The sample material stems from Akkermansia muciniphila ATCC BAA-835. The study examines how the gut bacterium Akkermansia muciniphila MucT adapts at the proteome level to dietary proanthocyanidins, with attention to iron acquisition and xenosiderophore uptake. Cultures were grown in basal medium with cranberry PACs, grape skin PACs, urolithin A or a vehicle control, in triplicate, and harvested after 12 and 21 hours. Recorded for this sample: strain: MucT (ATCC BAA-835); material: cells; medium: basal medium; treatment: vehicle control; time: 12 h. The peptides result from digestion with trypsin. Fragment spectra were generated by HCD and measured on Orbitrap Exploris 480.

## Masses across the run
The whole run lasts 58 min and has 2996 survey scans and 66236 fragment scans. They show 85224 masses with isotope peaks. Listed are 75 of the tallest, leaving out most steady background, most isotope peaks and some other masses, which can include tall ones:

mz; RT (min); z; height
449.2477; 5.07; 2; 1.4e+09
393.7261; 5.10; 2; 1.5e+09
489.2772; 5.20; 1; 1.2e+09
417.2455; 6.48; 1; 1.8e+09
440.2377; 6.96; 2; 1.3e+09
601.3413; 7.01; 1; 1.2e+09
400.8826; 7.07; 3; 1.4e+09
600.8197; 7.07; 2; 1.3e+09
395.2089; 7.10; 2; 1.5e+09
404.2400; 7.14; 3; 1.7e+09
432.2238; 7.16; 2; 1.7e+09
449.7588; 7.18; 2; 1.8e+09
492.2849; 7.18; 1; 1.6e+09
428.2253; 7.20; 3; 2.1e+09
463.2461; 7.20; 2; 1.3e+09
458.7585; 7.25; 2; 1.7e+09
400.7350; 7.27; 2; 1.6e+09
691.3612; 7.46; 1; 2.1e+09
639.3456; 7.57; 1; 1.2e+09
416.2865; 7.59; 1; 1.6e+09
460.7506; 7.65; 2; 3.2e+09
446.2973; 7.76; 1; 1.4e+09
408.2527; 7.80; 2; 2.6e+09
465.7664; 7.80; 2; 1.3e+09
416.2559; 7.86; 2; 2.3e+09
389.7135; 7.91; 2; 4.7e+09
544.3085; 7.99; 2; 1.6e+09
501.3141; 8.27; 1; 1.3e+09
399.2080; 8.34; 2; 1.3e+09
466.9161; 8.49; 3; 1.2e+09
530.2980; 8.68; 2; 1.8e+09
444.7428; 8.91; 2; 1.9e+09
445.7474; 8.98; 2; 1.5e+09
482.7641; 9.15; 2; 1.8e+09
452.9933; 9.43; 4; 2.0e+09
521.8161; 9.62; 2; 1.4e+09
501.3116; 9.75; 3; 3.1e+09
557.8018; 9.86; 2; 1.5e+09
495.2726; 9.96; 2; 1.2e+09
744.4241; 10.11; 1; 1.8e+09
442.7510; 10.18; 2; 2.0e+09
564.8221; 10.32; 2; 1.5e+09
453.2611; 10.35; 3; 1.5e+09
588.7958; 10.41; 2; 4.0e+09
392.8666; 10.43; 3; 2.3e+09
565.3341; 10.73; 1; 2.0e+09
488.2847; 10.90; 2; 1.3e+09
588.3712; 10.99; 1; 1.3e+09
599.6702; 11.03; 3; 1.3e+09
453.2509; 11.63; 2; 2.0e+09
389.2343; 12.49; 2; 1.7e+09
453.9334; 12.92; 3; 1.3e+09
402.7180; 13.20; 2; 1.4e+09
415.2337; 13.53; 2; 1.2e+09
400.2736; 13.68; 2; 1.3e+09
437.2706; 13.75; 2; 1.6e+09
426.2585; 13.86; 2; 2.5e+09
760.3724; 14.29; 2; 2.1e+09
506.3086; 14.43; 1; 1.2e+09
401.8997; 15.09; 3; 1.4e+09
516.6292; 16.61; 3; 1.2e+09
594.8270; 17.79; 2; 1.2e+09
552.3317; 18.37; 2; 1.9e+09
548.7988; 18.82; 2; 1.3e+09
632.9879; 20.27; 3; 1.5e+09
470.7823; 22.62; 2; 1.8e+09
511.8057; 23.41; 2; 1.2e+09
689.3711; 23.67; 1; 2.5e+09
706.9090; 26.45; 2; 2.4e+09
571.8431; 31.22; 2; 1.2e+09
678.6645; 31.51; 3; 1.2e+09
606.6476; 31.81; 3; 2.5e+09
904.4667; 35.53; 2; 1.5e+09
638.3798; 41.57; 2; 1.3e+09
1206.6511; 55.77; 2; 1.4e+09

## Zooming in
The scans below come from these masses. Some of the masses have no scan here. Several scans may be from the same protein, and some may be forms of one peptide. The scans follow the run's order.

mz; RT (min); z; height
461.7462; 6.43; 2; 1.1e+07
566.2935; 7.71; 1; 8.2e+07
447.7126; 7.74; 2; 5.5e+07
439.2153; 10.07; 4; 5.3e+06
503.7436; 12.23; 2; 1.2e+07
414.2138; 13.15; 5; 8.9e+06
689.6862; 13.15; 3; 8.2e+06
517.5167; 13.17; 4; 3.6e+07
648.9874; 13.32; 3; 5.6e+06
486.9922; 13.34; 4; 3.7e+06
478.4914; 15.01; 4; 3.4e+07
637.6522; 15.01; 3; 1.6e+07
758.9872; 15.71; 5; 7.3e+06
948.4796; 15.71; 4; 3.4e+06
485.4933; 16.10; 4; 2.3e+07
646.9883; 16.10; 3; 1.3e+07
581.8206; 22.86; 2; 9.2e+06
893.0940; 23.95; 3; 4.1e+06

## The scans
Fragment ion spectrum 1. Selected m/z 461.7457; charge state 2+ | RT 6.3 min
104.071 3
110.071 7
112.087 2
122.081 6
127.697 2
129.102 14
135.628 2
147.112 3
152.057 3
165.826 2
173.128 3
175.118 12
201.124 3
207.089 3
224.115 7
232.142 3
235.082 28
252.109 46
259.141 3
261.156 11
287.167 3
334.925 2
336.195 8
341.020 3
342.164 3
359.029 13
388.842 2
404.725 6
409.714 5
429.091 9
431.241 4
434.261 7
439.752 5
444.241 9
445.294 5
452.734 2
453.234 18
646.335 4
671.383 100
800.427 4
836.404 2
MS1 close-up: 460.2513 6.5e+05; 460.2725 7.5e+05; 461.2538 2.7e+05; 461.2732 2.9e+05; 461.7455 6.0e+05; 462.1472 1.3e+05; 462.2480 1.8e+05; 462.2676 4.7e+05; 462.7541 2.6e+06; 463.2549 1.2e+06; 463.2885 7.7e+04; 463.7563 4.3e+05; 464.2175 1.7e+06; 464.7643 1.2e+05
Annotation: 175.118: y1 | 671.383: y6 | 336.195: y6²⁺ | 404.725: y7²⁺ | 252.109: b2 | 235.082: b2-NH3 | 224.115: a2 | 453.234: prec-NH3²⁺ | 110.071: imm H | 112.087: imm R-NH3
Candidate: NHPEAAKR
Certainty: more likely than not, 70%
Lower-ranked matches: n/a
Source protein: EF-hand domain-containing protein (CXT95_04280, A0AAX0WLT7), if the peptide is right

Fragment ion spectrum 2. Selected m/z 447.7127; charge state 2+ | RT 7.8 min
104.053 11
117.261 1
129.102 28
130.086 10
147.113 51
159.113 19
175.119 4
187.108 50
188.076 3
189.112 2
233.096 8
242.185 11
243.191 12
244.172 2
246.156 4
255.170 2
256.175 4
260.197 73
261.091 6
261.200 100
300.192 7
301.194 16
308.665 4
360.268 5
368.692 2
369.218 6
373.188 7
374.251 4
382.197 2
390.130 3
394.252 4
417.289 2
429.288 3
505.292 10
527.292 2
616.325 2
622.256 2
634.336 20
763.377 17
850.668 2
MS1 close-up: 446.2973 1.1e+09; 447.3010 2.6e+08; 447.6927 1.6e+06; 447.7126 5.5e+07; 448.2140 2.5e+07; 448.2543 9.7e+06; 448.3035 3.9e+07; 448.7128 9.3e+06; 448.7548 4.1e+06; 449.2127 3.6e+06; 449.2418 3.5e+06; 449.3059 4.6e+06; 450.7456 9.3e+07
Annotation: 175.119: y1 | 246.156: y2 | 374.251: y3 | 505.292: y4 | 634.336: y5 | 763.377: y6 | 261.091: b2 | 390.130: b3 | 616.325: y5-H2O | 308.665: y5-H2O²⁺ | 373.188: y6-H2O²⁺ | 233.096: a2 | 104.053: imm M
Candidate: MEEMKAR
Certainty: almost certain, 99%
Lower-ranked matches: n/a
Source protein: EF-hand domain-containing protein (CXT95_04280, A0AAX0WLT7)

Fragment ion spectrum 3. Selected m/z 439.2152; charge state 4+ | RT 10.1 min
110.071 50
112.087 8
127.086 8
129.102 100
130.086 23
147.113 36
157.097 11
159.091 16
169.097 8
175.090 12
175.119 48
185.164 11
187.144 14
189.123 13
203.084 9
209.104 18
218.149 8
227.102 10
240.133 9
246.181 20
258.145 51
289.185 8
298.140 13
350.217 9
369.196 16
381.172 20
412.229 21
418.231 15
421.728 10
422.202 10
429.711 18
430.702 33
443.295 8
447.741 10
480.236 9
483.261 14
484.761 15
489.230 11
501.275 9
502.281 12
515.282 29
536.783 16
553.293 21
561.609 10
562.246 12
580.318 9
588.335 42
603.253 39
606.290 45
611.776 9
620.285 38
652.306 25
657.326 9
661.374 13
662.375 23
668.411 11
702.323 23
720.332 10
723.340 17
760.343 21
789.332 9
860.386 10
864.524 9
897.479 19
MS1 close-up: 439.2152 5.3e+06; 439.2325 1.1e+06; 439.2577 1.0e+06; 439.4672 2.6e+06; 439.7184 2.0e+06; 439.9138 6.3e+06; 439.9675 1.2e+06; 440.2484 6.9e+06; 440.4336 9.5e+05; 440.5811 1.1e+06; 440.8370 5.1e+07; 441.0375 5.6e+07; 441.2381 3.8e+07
Annotation: 147.113: y1 | 218.149: y2 | 289.185: y3 | 418.231: y4 | 515.282: y5 | 258.145: y5²⁺ | 447.741: y8²⁺ | 483.261: y9²⁺ | 561.609: y14³⁺ | 203.084: b2 | 603.253: b5 | 789.332: b6 | 620.285: b10²⁺ | 489.230: b12³⁺ | 129.102: y1-H2O | 130.086: y1-NH3 | 611.776: b10-NH3²⁺ | 760.343: b13-NH3²⁺ | 175.090: a2 | 298.140: internal PEA | 110.071: imm H | 112.087: imm R-NH3 | 159.091: imm W
Candidate: AMREDWAKNHPEAAK
Certainty: almost certain, 99%
Lower-ranked matches: n/a
Source protein: EF-hand domain-containing protein (CXT95_04280, A0AAX0WLT7)

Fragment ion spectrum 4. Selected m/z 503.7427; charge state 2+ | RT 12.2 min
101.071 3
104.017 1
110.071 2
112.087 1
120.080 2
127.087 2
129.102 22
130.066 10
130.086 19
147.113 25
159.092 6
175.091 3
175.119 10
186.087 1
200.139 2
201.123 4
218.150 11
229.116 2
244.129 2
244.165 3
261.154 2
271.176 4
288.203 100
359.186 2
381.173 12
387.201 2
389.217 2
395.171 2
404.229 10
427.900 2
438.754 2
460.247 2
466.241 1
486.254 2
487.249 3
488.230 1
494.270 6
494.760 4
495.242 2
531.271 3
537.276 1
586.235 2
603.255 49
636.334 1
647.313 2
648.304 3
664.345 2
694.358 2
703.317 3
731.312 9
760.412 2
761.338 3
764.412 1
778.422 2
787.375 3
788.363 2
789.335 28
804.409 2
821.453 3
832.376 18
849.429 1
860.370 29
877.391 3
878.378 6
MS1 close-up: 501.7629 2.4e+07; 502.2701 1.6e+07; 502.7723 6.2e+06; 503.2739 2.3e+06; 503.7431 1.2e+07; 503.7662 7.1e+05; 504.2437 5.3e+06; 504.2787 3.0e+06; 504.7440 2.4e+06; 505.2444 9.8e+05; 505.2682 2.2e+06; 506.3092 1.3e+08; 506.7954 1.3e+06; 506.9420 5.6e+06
Relative to scan 3, this peptide measures about 747.36 Da lighter. Recurring here: scan 3's b5, b6, y1 and y2.
Annotation: 147.113: y1 | 218.150: y2 | 404.229: y3 | 648.304: y5 | 359.186: b3 | 488.230: b4 | 603.255: b5 | 789.335: b6 | 395.171: b6²⁺ | 860.370: b7 | 129.102: y1-H2O | 130.086: y1-NH3 | 200.139: y2-H2O | 201.123: y2-NH3 | 387.201: y3-NH3 | 787.375: y6-NH3 | 586.235: b5-NH3 | 175.091: a2 | 761.338: a6 | 832.376: a7 | 112.087: imm R-NH3 | 159.092: imm W
Candidate: AMREDWAK
Certainty: almost certain, 99%
Lower-ranked matches: n/a
Source protein: EF-hand domain-containing protein (CXT95_04280, A0AAX0WLT7)

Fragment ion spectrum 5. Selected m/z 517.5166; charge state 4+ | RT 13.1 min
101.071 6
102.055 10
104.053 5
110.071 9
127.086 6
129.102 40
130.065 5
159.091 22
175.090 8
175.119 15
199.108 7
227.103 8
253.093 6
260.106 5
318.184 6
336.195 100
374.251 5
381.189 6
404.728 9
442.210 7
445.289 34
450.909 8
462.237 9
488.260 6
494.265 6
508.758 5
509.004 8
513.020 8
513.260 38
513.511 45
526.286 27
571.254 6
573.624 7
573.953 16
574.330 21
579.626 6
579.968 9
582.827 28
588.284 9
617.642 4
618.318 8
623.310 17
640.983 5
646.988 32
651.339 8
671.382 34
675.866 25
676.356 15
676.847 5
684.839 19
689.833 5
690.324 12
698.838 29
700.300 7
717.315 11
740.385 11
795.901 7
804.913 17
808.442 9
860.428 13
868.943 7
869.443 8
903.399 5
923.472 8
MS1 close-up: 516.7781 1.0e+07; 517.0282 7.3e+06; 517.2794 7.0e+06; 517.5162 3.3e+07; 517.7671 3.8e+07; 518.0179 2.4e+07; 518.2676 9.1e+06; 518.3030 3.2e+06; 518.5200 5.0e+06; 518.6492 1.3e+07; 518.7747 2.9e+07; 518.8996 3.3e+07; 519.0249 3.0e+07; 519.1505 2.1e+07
Annotation: 175.119: y1 | 374.251: y3 | 445.289: y4 | 574.330: y5 | 671.382: y6 | 336.195: y6²⁺ | 808.442: y7 | 404.728: y7²⁺ | 923.472: y8 | 462.237: y8²⁺ | 526.286: y9²⁺ | 582.827: y10²⁺ | 675.866: y11²⁺ | 450.909: y11³⁺ | 740.385: y12²⁺ | 804.913: y13²⁺ | 868.943: y14²⁺ | 579.626: y14³⁺ | 623.310: y15³⁺ | 646.988: y16³⁺ | 588.284: b5 | 717.315: b6 | 903.399: b7 | 698.838: b11²⁺ | 795.901: y13-H2O²⁺ | 860.428: y14-NH3²⁺ | 442.210: b4-NH3 | 571.254: b5-NH3 | 700.300: b6-NH3 | 689.833: b11-H2O²⁺ | 690.324: b11-NH3²⁺ | 513.020: prec-H2O⁴⁺ | 513.260: prec-NH3⁴⁺ | 199.108: internal PE-CO | 227.103: internal PE | 253.093: internal DH | 260.106: internal MQ | 381.189: internal KDH | 101.071: imm Q | 102.055: imm E | 104.053: imm M | 110.071: imm H | 159.091: imm W | 513.511: prec-NH3⁴⁺ iso1 | 869.443: y14²⁺ iso1
Candidate: KAMQEEWLKDHPEAAKR
Certainty: almost certain, 99%
Lower-ranked matches: n/a
Source protein: EF-hand domain-containing protein (CXT95_04280, A0AAX0WLT7)

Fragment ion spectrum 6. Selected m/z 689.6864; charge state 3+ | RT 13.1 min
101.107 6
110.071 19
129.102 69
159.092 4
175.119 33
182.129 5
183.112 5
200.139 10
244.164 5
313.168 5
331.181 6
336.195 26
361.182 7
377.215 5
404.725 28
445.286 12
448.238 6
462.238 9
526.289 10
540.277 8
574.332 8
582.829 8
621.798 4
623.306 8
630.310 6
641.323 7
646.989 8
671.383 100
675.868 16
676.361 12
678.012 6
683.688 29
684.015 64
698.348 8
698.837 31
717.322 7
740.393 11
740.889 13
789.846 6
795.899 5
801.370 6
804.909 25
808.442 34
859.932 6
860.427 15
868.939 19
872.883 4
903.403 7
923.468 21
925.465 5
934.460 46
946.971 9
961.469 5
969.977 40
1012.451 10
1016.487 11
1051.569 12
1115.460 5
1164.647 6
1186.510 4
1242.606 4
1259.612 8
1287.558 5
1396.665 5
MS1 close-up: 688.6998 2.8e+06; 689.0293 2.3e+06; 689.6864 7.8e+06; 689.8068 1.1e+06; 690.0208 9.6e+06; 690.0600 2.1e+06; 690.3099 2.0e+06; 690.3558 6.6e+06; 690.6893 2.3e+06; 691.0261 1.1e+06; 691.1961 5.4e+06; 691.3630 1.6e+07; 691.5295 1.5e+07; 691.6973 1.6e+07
The same neutral mass as scan 5, in a different charge state and at about the same time. Recurring here: scan 5's y9²⁺, y10²⁺, y11²⁺, y12²⁺, y13²⁺, y14²⁺, y15³⁺ and y16³⁺.
Annotation: 175.119: y1 | 445.286: y4 | 574.332: y5 | 671.383: y6 | 336.195: y6²⁺ | 808.442: y7 | 404.725: y7²⁺ | 923.468: y8 | 462.238: y8²⁺ | 1051.569: y9 | 526.289: y9²⁺ | 1164.647: y10 | 582.829: y10²⁺ | 675.868: y11²⁺ | 740.393: y12²⁺ | 804.909: y13²⁺ | 868.939: y14²⁺ | 934.460: y15²⁺ | 623.306: y15³⁺ | 969.977: y16²⁺ | 646.989: y16³⁺ | 200.139: b2 | 331.181: b3 | 717.322: b6 | 903.403: b7 | 1016.487: b8 | 1259.612: b10 | 630.310: b10²⁺ | 1396.665: b11 | 698.837: b11²⁺ | 946.971: b16²⁺ | 795.899: y13-H2O²⁺ | 859.932: y14-H2O²⁺ | 860.427: y14-NH3²⁺ | 961.469: y16-NH3²⁺ | 182.129: b2-H2O | 183.112: b2-NH3 | 313.168: b3-H2O | 621.798: b10-NH3²⁺ | 101.107: a1 | 683.688: prec-H2O³⁺ | 684.015: prec-NH3³⁺ | 110.071: imm H | 159.092: imm W | 740.889: y12²⁺ iso1
Candidate: KAMQEEWLKDHPEAAKR
Certainty: almost certain, 99%
Lower-ranked matches: n/a
Source protein: EF-hand domain-containing protein (CXT95_04280, A0AAX0WLT7)
Looks chimeric with: LRKCQNCGSSTPGHTACPNCGTYTTR/4 at m/z 689.81, with 377.215: y3 | 540.277: y4 | 641.323: y5 | 698.348: y6 | 1012.451: y9 | 1115.460: y10

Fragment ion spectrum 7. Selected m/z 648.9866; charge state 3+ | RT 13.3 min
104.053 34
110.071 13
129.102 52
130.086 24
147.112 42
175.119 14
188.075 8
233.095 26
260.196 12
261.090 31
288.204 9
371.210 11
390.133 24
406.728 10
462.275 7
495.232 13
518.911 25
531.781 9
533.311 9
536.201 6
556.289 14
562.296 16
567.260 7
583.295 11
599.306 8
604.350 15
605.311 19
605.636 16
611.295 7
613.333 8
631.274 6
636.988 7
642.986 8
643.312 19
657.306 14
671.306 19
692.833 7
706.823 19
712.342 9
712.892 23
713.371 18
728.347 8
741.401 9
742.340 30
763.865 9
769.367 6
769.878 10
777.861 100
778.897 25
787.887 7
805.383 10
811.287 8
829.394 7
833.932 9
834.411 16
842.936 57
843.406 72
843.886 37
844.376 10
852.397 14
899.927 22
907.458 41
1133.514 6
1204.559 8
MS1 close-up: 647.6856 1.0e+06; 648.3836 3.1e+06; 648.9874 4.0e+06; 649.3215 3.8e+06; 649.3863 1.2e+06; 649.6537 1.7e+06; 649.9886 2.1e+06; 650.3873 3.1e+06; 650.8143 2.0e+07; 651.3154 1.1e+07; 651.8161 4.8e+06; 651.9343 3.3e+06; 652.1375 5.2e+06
Annotation: 147.112: y1 | 260.196: y2 | 462.275: y4 | 533.311: y5 | 604.350: y6 | 741.401: y7 | 371.210: y7²⁺ | 406.728: y8²⁺ | 613.333: y11²⁺ | 712.892: y13²⁺ | 842.936: y15²⁺ | 562.296: y15³⁺ | 907.458: y16²⁺ | 605.311: y16³⁺ | 261.090: b2 | 390.133: b3 | 1133.514: b9 | 567.260: b9²⁺ | 1204.559: b10 | 671.306: b11²⁺ | 706.823: b12²⁺ | 742.340: b13²⁺ | 777.861: b14²⁺ | 899.927: b16²⁺ | 129.102: y1-H2O | 130.086: y1-NH3 | 833.932: y15-H2O²⁺ | 834.411: y15-NH3²⁺ | 233.095: a2 | 642.986: prec-H2O³⁺ | 643.312: prec-NH3³⁺ | 104.053: imm M | 110.071: imm H
Candidate: MEEMKARQEAHAAAMIK
Certainty: almost certain, 99%
Lower-ranked matches: n/a
Source protein: EF-hand domain-containing protein (CXT95_04280, A0AAX0WLT7)

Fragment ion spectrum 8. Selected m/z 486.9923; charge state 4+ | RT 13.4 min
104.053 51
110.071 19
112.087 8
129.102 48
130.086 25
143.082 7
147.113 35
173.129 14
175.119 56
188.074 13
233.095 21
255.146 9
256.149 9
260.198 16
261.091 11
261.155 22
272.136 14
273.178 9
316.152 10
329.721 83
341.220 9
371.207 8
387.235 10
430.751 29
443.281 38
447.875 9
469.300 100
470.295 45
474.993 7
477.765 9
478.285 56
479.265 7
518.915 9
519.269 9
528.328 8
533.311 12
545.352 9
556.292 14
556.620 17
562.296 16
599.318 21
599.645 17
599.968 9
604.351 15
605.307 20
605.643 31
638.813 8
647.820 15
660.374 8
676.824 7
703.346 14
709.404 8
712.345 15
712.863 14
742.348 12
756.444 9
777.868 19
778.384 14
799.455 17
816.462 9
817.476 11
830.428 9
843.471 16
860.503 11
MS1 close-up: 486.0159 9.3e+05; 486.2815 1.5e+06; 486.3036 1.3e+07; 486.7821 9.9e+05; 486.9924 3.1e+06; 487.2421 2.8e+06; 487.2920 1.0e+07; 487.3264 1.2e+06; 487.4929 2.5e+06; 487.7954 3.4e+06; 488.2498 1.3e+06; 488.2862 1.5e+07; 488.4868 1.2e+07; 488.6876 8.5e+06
The same neutral mass as scan 7, at another charge and at about the same time. The peaks in common include that scan's b14²⁺, y1, y2, y5, y6, y7²⁺, y15³⁺ and y16³⁺.
Annotation: 147.113: y1 | 260.198: y2 | 533.311: y5 | 604.351: y6 | 371.207: y7²⁺ | 519.269: y14³⁺ | 562.296: y15³⁺ | 605.307: y16³⁺ | 261.091: b2 | 447.875: b11³⁺ | 742.348: b13²⁺ | 777.868: b14²⁺ | 518.915: b14³⁺ | 129.102: y1-H2O | 130.086: y1-NH3 | 233.095: a2 | 104.053: imm M | 110.071: imm H | 112.087: imm R-NH3 | 605.643: y16³⁺ iso1
Candidate: MEEMKARQEAHAAAMIK
Certainty: almost certain, 99%
Lower-ranked matches: n/a
Source protein: EF-hand domain-containing protein (CXT95_04280, A0AAX0WLT7)

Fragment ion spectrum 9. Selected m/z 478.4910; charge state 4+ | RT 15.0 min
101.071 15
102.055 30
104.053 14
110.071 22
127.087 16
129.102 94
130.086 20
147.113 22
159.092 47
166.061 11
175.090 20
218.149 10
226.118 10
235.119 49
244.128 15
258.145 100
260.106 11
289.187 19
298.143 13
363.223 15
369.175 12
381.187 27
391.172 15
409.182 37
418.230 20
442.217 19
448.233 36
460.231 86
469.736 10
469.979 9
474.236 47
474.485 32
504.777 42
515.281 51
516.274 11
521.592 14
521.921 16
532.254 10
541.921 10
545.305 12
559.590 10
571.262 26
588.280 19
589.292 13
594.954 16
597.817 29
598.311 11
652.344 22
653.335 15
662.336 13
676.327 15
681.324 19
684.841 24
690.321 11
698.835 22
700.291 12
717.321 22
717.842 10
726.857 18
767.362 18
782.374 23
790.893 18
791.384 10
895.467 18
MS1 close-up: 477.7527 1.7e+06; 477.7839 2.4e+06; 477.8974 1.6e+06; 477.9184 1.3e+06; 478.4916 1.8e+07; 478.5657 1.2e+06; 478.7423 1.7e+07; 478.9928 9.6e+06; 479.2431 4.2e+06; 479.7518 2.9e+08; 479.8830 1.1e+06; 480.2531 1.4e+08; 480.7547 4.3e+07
Relative to scan 5, this peptide measures about 156.10 Da lighter. The peaks in common include scan 5's b5, b6 and b11²⁺. Moved by the same mass, divided by the ion's charge: scan 5's y3 to 218.149 (y2 here), y4 to 289.187 (y3 here), y5 to 418.230 (y4 here), y6 to 515.281 (y5 here), y6²⁺ to 258.145 (y5²⁺ here).
Annotation: 147.113: y1 | 218.149: y2 | 289.187: y3 | 418.230: y4 | 515.281: y5 | 258.145: y5²⁺ | 652.344: y6 | 767.362: y7 | 895.467: y8 | 448.233: y8²⁺ | 504.777: y9²⁺ | 597.817: y10²⁺ | 662.336: y11²⁺ | 726.857: y12²⁺ | 790.893: y13²⁺ | 594.954: y15³⁺ | 588.280: b5 | 717.321: b6 | 698.835: b11²⁺ | 129.102: y1-H2O | 130.086: y1-NH3 | 653.335: y11-H2O²⁺ | 782.374: y13-NH3²⁺ | 442.217: b4-NH3 | 571.262: b5-NH3 | 700.291: b6-NH3 | 690.321: b11-NH3²⁺ | 474.236: prec-NH3⁴⁺ | 235.119: internal HP | 244.128: internal KD | 260.106: internal MQ | 369.175: internal PEAA | 381.187: internal KDH | 101.071: imm Q | 102.055: imm E | 104.053: imm M | 110.071: imm H | 159.092: imm W | 474.485: prec-NH3⁴⁺ iso1
Candidate: KAMQEEWLKDHPEAAK
Certainty: almost certain, 99%
Lower-ranked matches: n/a
Source protein: EF-hand domain-containing protein (CXT95_04280, A0AAX0WLT7)

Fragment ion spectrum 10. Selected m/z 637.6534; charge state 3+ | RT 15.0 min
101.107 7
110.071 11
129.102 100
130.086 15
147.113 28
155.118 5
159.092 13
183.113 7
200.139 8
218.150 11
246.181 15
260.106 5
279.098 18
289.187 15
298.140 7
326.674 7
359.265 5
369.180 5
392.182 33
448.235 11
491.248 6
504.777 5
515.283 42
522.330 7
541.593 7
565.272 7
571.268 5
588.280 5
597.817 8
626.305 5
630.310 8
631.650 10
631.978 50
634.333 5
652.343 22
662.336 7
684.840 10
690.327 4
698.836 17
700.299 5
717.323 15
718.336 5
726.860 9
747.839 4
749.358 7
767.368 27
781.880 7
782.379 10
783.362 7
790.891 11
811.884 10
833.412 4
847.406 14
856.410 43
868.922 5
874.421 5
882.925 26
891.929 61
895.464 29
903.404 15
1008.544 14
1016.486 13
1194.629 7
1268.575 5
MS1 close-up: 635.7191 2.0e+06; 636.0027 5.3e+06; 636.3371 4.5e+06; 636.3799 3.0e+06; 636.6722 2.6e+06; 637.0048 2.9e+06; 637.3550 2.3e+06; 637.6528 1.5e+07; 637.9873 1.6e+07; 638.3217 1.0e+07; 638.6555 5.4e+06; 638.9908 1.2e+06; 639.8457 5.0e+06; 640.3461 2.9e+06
Same neutral mass as scan 9, in a different charge state and at about the same time. Recurring here: scan 9's y7, y8, y8²⁺, y9²⁺, y10²⁺, y11²⁺, y12²⁺ and y13²⁺.
Annotation: 147.113: y1 | 218.150: y2 | 289.187: y3 | 515.283: y5 | 652.343: y6 | 326.674: y6²⁺ | 767.368: y7 | 895.464: y8 | 448.235: y8²⁺ | 1008.544: y9 | 504.777: y9²⁺ | 1194.629: y10 | 597.817: y10²⁺ | 662.336: y11²⁺ | 726.860: y12²⁺ | 790.891: y13²⁺ | 856.410: y14²⁺ | 891.929: y15²⁺ | 200.139: b2 | 588.280: b5 | 717.323: b6 | 903.404: b7 | 1016.486: b8 | 630.310: b10²⁺ | 698.836: b11²⁺ | 811.884: b13²⁺ | 847.406: b14²⁺ | 882.925: b15²⁺ | 129.102: y1-H2O | 130.086: y1-NH3 | 634.333: y6-H2O | 749.358: y7-H2O | 781.880: y13-H2O²⁺ | 782.379: y13-NH3²⁺ | 183.113: b2-NH3 | 700.299: b6-NH3 | 690.327: b11-NH3²⁺ | 101.107: a1 | 631.650: prec-H2O³⁺ | 631.978: prec-NH3³⁺ | 260.106: internal MQ | 298.140: internal PEA | 110.071: imm H | 159.092: imm W
Candidate: KAMQEEWLKDHPEAAK
Certainty: almost certain, 99%
Lower-ranked matches: n/a
Source protein: EF-hand domain-containing protein (CXT95_04280, A0AAX0WLT7)

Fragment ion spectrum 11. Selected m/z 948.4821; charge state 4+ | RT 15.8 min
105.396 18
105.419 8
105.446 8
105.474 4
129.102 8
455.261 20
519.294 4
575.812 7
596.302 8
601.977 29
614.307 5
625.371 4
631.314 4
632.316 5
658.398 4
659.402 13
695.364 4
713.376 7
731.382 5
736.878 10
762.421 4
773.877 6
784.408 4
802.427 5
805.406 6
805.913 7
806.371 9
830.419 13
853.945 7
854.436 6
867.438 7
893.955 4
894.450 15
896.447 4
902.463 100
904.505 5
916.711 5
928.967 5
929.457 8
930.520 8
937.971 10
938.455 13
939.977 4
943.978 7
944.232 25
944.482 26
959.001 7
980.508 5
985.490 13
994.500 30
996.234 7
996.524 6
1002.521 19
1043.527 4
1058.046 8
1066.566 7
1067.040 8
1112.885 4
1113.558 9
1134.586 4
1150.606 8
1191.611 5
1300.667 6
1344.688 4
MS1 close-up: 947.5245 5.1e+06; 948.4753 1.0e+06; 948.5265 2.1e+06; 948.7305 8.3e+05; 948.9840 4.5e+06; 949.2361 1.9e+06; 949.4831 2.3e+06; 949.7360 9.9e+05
Annotation: 455.261: y5 | 625.371: y7 | 762.421: y8 | 996.524: y10 | 1150.606: y12 | 575.812: y12²⁺ | 736.878: y15²⁺ | 805.406: y16²⁺ | 853.945: y17²⁺ | 902.463: y18²⁺ | 601.977: y18³⁺ | 959.001: y19²⁺ | 1002.521: y20²⁺ | 1066.566: y21²⁺ | 1300.667: y25²⁺ | 867.438: y25³⁺ | 896.447: y26³⁺ | 519.294: b4 | 806.371: b7 | 1191.611: b11 | 596.302: b11²⁺ | 773.877: b14²⁺ | 830.419: b15²⁺ | 894.450: b16²⁺ | 937.971: b17²⁺ | 994.500: b18²⁺ | 1112.885: b31³⁺ | 129.102: y1-H2O | 631.314: y13-NH3²⁺ | 893.955: y18-NH3²⁺ | 1058.046: y21-NH3²⁺ | 928.967: b17-H2O²⁺ | 929.457: b17-NH3²⁺ | 985.490: b18-H2O²⁺ | 943.978: prec-H2O⁴⁺ | 944.232: prec-NH3⁴⁺ | 805.913: y16²⁺ iso1 | 944.482: prec-NH3⁴⁺ iso1
Candidate: KFDKDGDGKLSPEELQSIPPHHGQPGPHHAVPGGPK
Certainty: highly likely, 90%
Lower-ranked matches: n/a
Source protein: EF-hand domain-containing protein (CXT95_04280, A0AAX0WLT7)

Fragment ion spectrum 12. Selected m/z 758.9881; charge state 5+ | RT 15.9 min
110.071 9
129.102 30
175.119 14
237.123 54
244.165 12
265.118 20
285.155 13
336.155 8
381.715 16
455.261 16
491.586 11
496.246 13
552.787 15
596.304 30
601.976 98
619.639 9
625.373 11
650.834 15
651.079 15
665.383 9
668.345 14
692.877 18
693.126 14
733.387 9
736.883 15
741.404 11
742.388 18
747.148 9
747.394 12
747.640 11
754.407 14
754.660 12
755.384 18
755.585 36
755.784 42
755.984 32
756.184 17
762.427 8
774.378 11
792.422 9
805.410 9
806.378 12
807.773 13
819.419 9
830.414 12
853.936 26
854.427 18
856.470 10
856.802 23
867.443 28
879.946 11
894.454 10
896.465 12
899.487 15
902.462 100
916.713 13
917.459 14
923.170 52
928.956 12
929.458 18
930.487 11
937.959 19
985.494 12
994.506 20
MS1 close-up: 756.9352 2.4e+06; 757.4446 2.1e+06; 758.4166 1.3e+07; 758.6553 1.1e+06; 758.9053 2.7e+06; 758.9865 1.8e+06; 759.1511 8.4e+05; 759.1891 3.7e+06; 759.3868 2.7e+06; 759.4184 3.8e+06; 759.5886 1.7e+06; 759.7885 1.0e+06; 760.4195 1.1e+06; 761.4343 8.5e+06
Same neutral mass as scan 11, in a different charge state and at about the same time. The peaks in common include scan 11's y8, y15²⁺, y16²⁺, y17²⁺, y18²⁺, y18³⁺, y25³⁺ and y26³⁺.
Annotation: 244.165: y2 | 455.261: y5 | 625.373: y7 | 762.427: y8 | 381.715: y8²⁺ | 899.487: y9 | 668.345: y14²⁺ | 736.883: y15²⁺ | 491.586: y15³⁺ | 805.410: y16²⁺ | 853.936: y17²⁺ | 902.462: y18²⁺ | 601.976: y18³⁺ | 867.443: y25³⁺ | 896.465: y26³⁺ | 806.378: b7 | 496.246: b9²⁺ | 552.787: b10²⁺ | 596.304: b11²⁺ | 830.414: b15²⁺ | 894.454: b16²⁺ | 937.959: b17²⁺ | 994.506: b18²⁺ | 819.419: b22³⁺ | 129.102: y1-H2O | 928.956: b17-H2O²⁺ | 929.458: b17-NH3²⁺ | 985.494: b18-H2O²⁺ | 755.384: prec-H2O⁵⁺ | 755.585: prec-NH3⁵⁺ | 110.071: imm H | 755.784: prec-NH3⁵⁺ iso1 | 755.984: prec-NH3⁵⁺ iso2 | 756.184: prec-NH3⁵⁺ iso3
Candidate: KFDKDGDGKLSPEELQSIPPHHGQPGPHHAVPGGPK
Certainty: highly likely, 90%
Lower-ranked matches: n/a
Source protein: EF-hand domain-containing protein (CXT95_04280, A0AAX0WLT7)

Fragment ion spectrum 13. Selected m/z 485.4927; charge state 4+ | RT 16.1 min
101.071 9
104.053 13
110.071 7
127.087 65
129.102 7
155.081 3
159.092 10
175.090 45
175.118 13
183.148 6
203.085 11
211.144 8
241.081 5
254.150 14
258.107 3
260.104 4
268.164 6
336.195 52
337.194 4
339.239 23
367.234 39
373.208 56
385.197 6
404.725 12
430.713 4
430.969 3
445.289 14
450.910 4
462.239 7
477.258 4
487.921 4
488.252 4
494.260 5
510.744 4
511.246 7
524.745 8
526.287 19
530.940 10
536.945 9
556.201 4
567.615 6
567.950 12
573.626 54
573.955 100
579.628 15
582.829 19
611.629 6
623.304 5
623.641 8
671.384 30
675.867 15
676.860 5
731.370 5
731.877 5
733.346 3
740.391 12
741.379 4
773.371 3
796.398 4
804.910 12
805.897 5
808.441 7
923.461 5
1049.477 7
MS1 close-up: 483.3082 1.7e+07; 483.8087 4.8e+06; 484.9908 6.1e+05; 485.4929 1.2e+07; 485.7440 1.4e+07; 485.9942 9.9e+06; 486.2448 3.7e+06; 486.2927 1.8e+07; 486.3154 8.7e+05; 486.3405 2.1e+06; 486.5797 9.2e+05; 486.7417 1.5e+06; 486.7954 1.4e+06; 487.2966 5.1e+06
Against scan 5, this peptide measures about 128.10 Da lighter. The peaks in common include scan 5's y9²⁺, y10²⁺, y11²⁺, y11³⁺, y12²⁺, y13²⁺, y14³⁺ and y15³⁺.
Annotation: 175.118: y1 | 445.289: y4 | 671.384: y6 | 336.195: y6²⁺ | 808.441: y7 | 404.725: y7²⁺ | 923.461: y8 | 462.239: y8²⁺ | 526.287: y9²⁺ | 582.829: y10²⁺ | 675.867: y11²⁺ | 450.910: y11³⁺ | 740.391: y12²⁺ | 804.910: y13²⁺ | 536.945: y13³⁺ | 579.628: y14³⁺ | 623.304: y15³⁺ | 203.085: b2 | 731.877: y12-NH3²⁺ | 796.398: y13-NH3²⁺ | 175.090: a2 | 101.071: imm Q | 104.053: imm M | 110.071: imm H | 159.092: imm W | 623.641: y15³⁺ iso1
Candidate: AMQEEWLKDHPEAAKR
Certainty: almost certain, 99%
Lower-ranked matches: n/a
Source protein: EF-hand domain-containing protein (CXT95_04280, A0AAX0WLT7)

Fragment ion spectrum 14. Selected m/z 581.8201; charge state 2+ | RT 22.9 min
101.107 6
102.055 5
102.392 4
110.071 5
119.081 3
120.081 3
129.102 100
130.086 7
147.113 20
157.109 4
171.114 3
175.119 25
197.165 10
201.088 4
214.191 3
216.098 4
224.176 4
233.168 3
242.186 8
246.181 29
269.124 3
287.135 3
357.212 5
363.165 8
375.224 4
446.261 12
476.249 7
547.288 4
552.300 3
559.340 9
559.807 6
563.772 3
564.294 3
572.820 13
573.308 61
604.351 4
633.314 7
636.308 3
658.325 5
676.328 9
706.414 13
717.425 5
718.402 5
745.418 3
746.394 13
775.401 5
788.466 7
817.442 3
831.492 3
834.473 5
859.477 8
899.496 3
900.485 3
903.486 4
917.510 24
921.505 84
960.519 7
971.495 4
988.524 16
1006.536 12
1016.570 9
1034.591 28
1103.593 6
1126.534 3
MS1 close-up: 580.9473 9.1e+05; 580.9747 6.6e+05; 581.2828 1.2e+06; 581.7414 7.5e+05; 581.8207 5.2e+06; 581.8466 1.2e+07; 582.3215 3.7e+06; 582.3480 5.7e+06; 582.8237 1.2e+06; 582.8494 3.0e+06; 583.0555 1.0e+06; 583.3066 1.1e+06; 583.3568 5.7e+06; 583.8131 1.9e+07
Annotation: 175.119: y1 | 745.418: y7 | 1006.536: y10 | 633.314: b7 | 746.394: b8 | 859.477: b9 | 988.524: b10 | 157.109: y1-H2O | 287.135: y2-NH3 | 971.495: b10-NH3 | 718.402: a8 | 960.519: a10 | 572.820: prec-H2O²⁺ | 573.308: prec-NH3²⁺ | 216.098: internal GTG | 363.165: internal GFGT | 102.055: imm E | 120.081: imm F
Candidate: RGGFGTGLLER
Certainty: almost certain, 99%
Lower-ranked matches: n/a
Source protein: 3-deoxy-D-manno-octulosonic acid transferase (Amuc_0474, B2UNU2)
Looks chimeric with: KISQFIAEVK/2 at m/z 581.85, with 147.113: y1 | 242.186: b2 | 246.181: y2 | 375.224: y3 | 446.261: y4 | 706.414: y6 | 717.425: b6 | 788.466: b7 | 834.473: y7 | 917.510: b8 | 921.505: y8 | 1016.570: b9 | 1034.591: y9

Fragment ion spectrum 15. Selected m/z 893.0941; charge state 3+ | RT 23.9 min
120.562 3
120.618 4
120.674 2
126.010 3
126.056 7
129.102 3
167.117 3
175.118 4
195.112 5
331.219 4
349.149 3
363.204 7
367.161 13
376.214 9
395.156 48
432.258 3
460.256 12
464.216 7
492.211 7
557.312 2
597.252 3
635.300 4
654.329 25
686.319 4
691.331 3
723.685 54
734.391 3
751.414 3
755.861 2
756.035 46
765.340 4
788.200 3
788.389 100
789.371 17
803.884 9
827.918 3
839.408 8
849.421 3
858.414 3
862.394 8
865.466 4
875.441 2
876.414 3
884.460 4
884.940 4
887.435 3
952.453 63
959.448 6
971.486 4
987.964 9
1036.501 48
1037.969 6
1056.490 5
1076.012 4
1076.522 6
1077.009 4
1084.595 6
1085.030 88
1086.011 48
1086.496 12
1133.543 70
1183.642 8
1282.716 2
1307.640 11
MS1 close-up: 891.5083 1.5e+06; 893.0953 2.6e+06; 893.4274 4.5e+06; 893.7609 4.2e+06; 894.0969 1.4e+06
Annotation: 175.118: y1 | 331.219: y2 | 460.256: y3 | 557.312: y4 | 751.414: y6 | 376.214: y6²⁺ | 1307.640: y11 | 654.329: y11²⁺ | 803.884: y14²⁺ | 839.408: y15²⁺ | 952.453: y17²⁺ | 987.964: y18²⁺ | 1036.501: y19²⁺ | 1085.030: y20²⁺ | 1133.543: y21²⁺ | 788.389: y22³⁺ | 734.391: y6-NH3 | 1076.012: y20-H2O²⁺ | 1076.522: y20-NH3²⁺ | 395.156: b4-NH3 | 492.211: b5-NH3 | 686.319: b7-NH3 | 887.435: prec-NH3³⁺ | 167.117: internal PP-CO | 195.112: internal PP | 363.204: internal APPP | 597.252: internal PEAPSD
Candidate: QDAPPPPAPEAPSDAPEMQPPPERR
Certainty: almost certain, 99%
Lower-ranked matches: n/a
Source protein: a variant or close relative of EF-hand domain-containing protein (CXT95_04280, A0AAX0WLT7)

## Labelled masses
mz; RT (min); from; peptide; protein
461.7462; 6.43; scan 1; NHPEAAKR (uncertain); EF-hand domain-containing protein (A0AAX0WLT7), if the peptide is right
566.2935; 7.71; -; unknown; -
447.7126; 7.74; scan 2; MEEMKAR; EF-hand domain-containing protein (A0AAX0WLT7)
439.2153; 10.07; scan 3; AMREDWAKNHPEAAK; EF-hand domain-containing protein (A0AAX0WLT7)
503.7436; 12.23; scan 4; AMREDWAK; EF-hand domain-containing protein (A0AAX0WLT7)
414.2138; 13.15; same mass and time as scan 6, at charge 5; KAMQEEWLKDHPEAAKR; EF-hand domain-containing protein (A0AAX0WLT7)
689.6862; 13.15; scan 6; KAMQEEWLKDHPEAAKR; EF-hand domain-containing protein (A0AAX0WLT7)
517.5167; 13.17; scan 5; KAMQEEWLKDHPEAAKR; EF-hand domain-containing protein (A0AAX0WLT7)
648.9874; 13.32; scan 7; MEEMKARQEAHAAAMIK; EF-hand domain-containing protein (A0AAX0WLT7)
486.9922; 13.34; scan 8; MEEMKARQEAHAAAMIK; EF-hand domain-containing protein (A0AAX0WLT7)
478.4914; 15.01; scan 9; KAMQEEWLKDHPEAAK; EF-hand domain-containing protein (A0AAX0WLT7)
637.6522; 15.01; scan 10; KAMQEEWLKDHPEAAK; EF-hand domain-containing protein (A0AAX0WLT7)
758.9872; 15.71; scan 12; KFDKDGDGKLSPEELQSIPPHHGQPGPHHAVPGGPK; EF-hand domain-containing protein (A0AAX0WLT7)
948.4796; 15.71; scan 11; KFDKDGDGKLSPEELQSIPPHHGQPGPHHAVPGGPK; EF-hand domain-containing protein (A0AAX0WLT7)
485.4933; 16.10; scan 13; AMQEEWLKDHPEAAKR; EF-hand domain-containing protein (A0AAX0WLT7)
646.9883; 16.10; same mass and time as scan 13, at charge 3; AMQEEWLKDHPEAAKR; EF-hand domain-containing protein (A0AAX0WLT7)
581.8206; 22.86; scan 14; RGGFGTGLLER; 3-deoxy-D-manno-octulosonic acid transferase (B2UNU2)
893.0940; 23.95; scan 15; QDAPPPPAPEAPSDAPEMQPPPERR; a variant or close relative of EF-hand domain-containing protein (A0AAX0WLT7)

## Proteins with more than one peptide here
- Scans 2, 3, 4, 5, 6, 7, 8, 9, 10, 11, 12, 13 and 15: 9 peptides of EF-hand domain-containing protein (CXT95_04280, A0AAX0WLT7) or of its close relatives. Scan 1 may belong here too.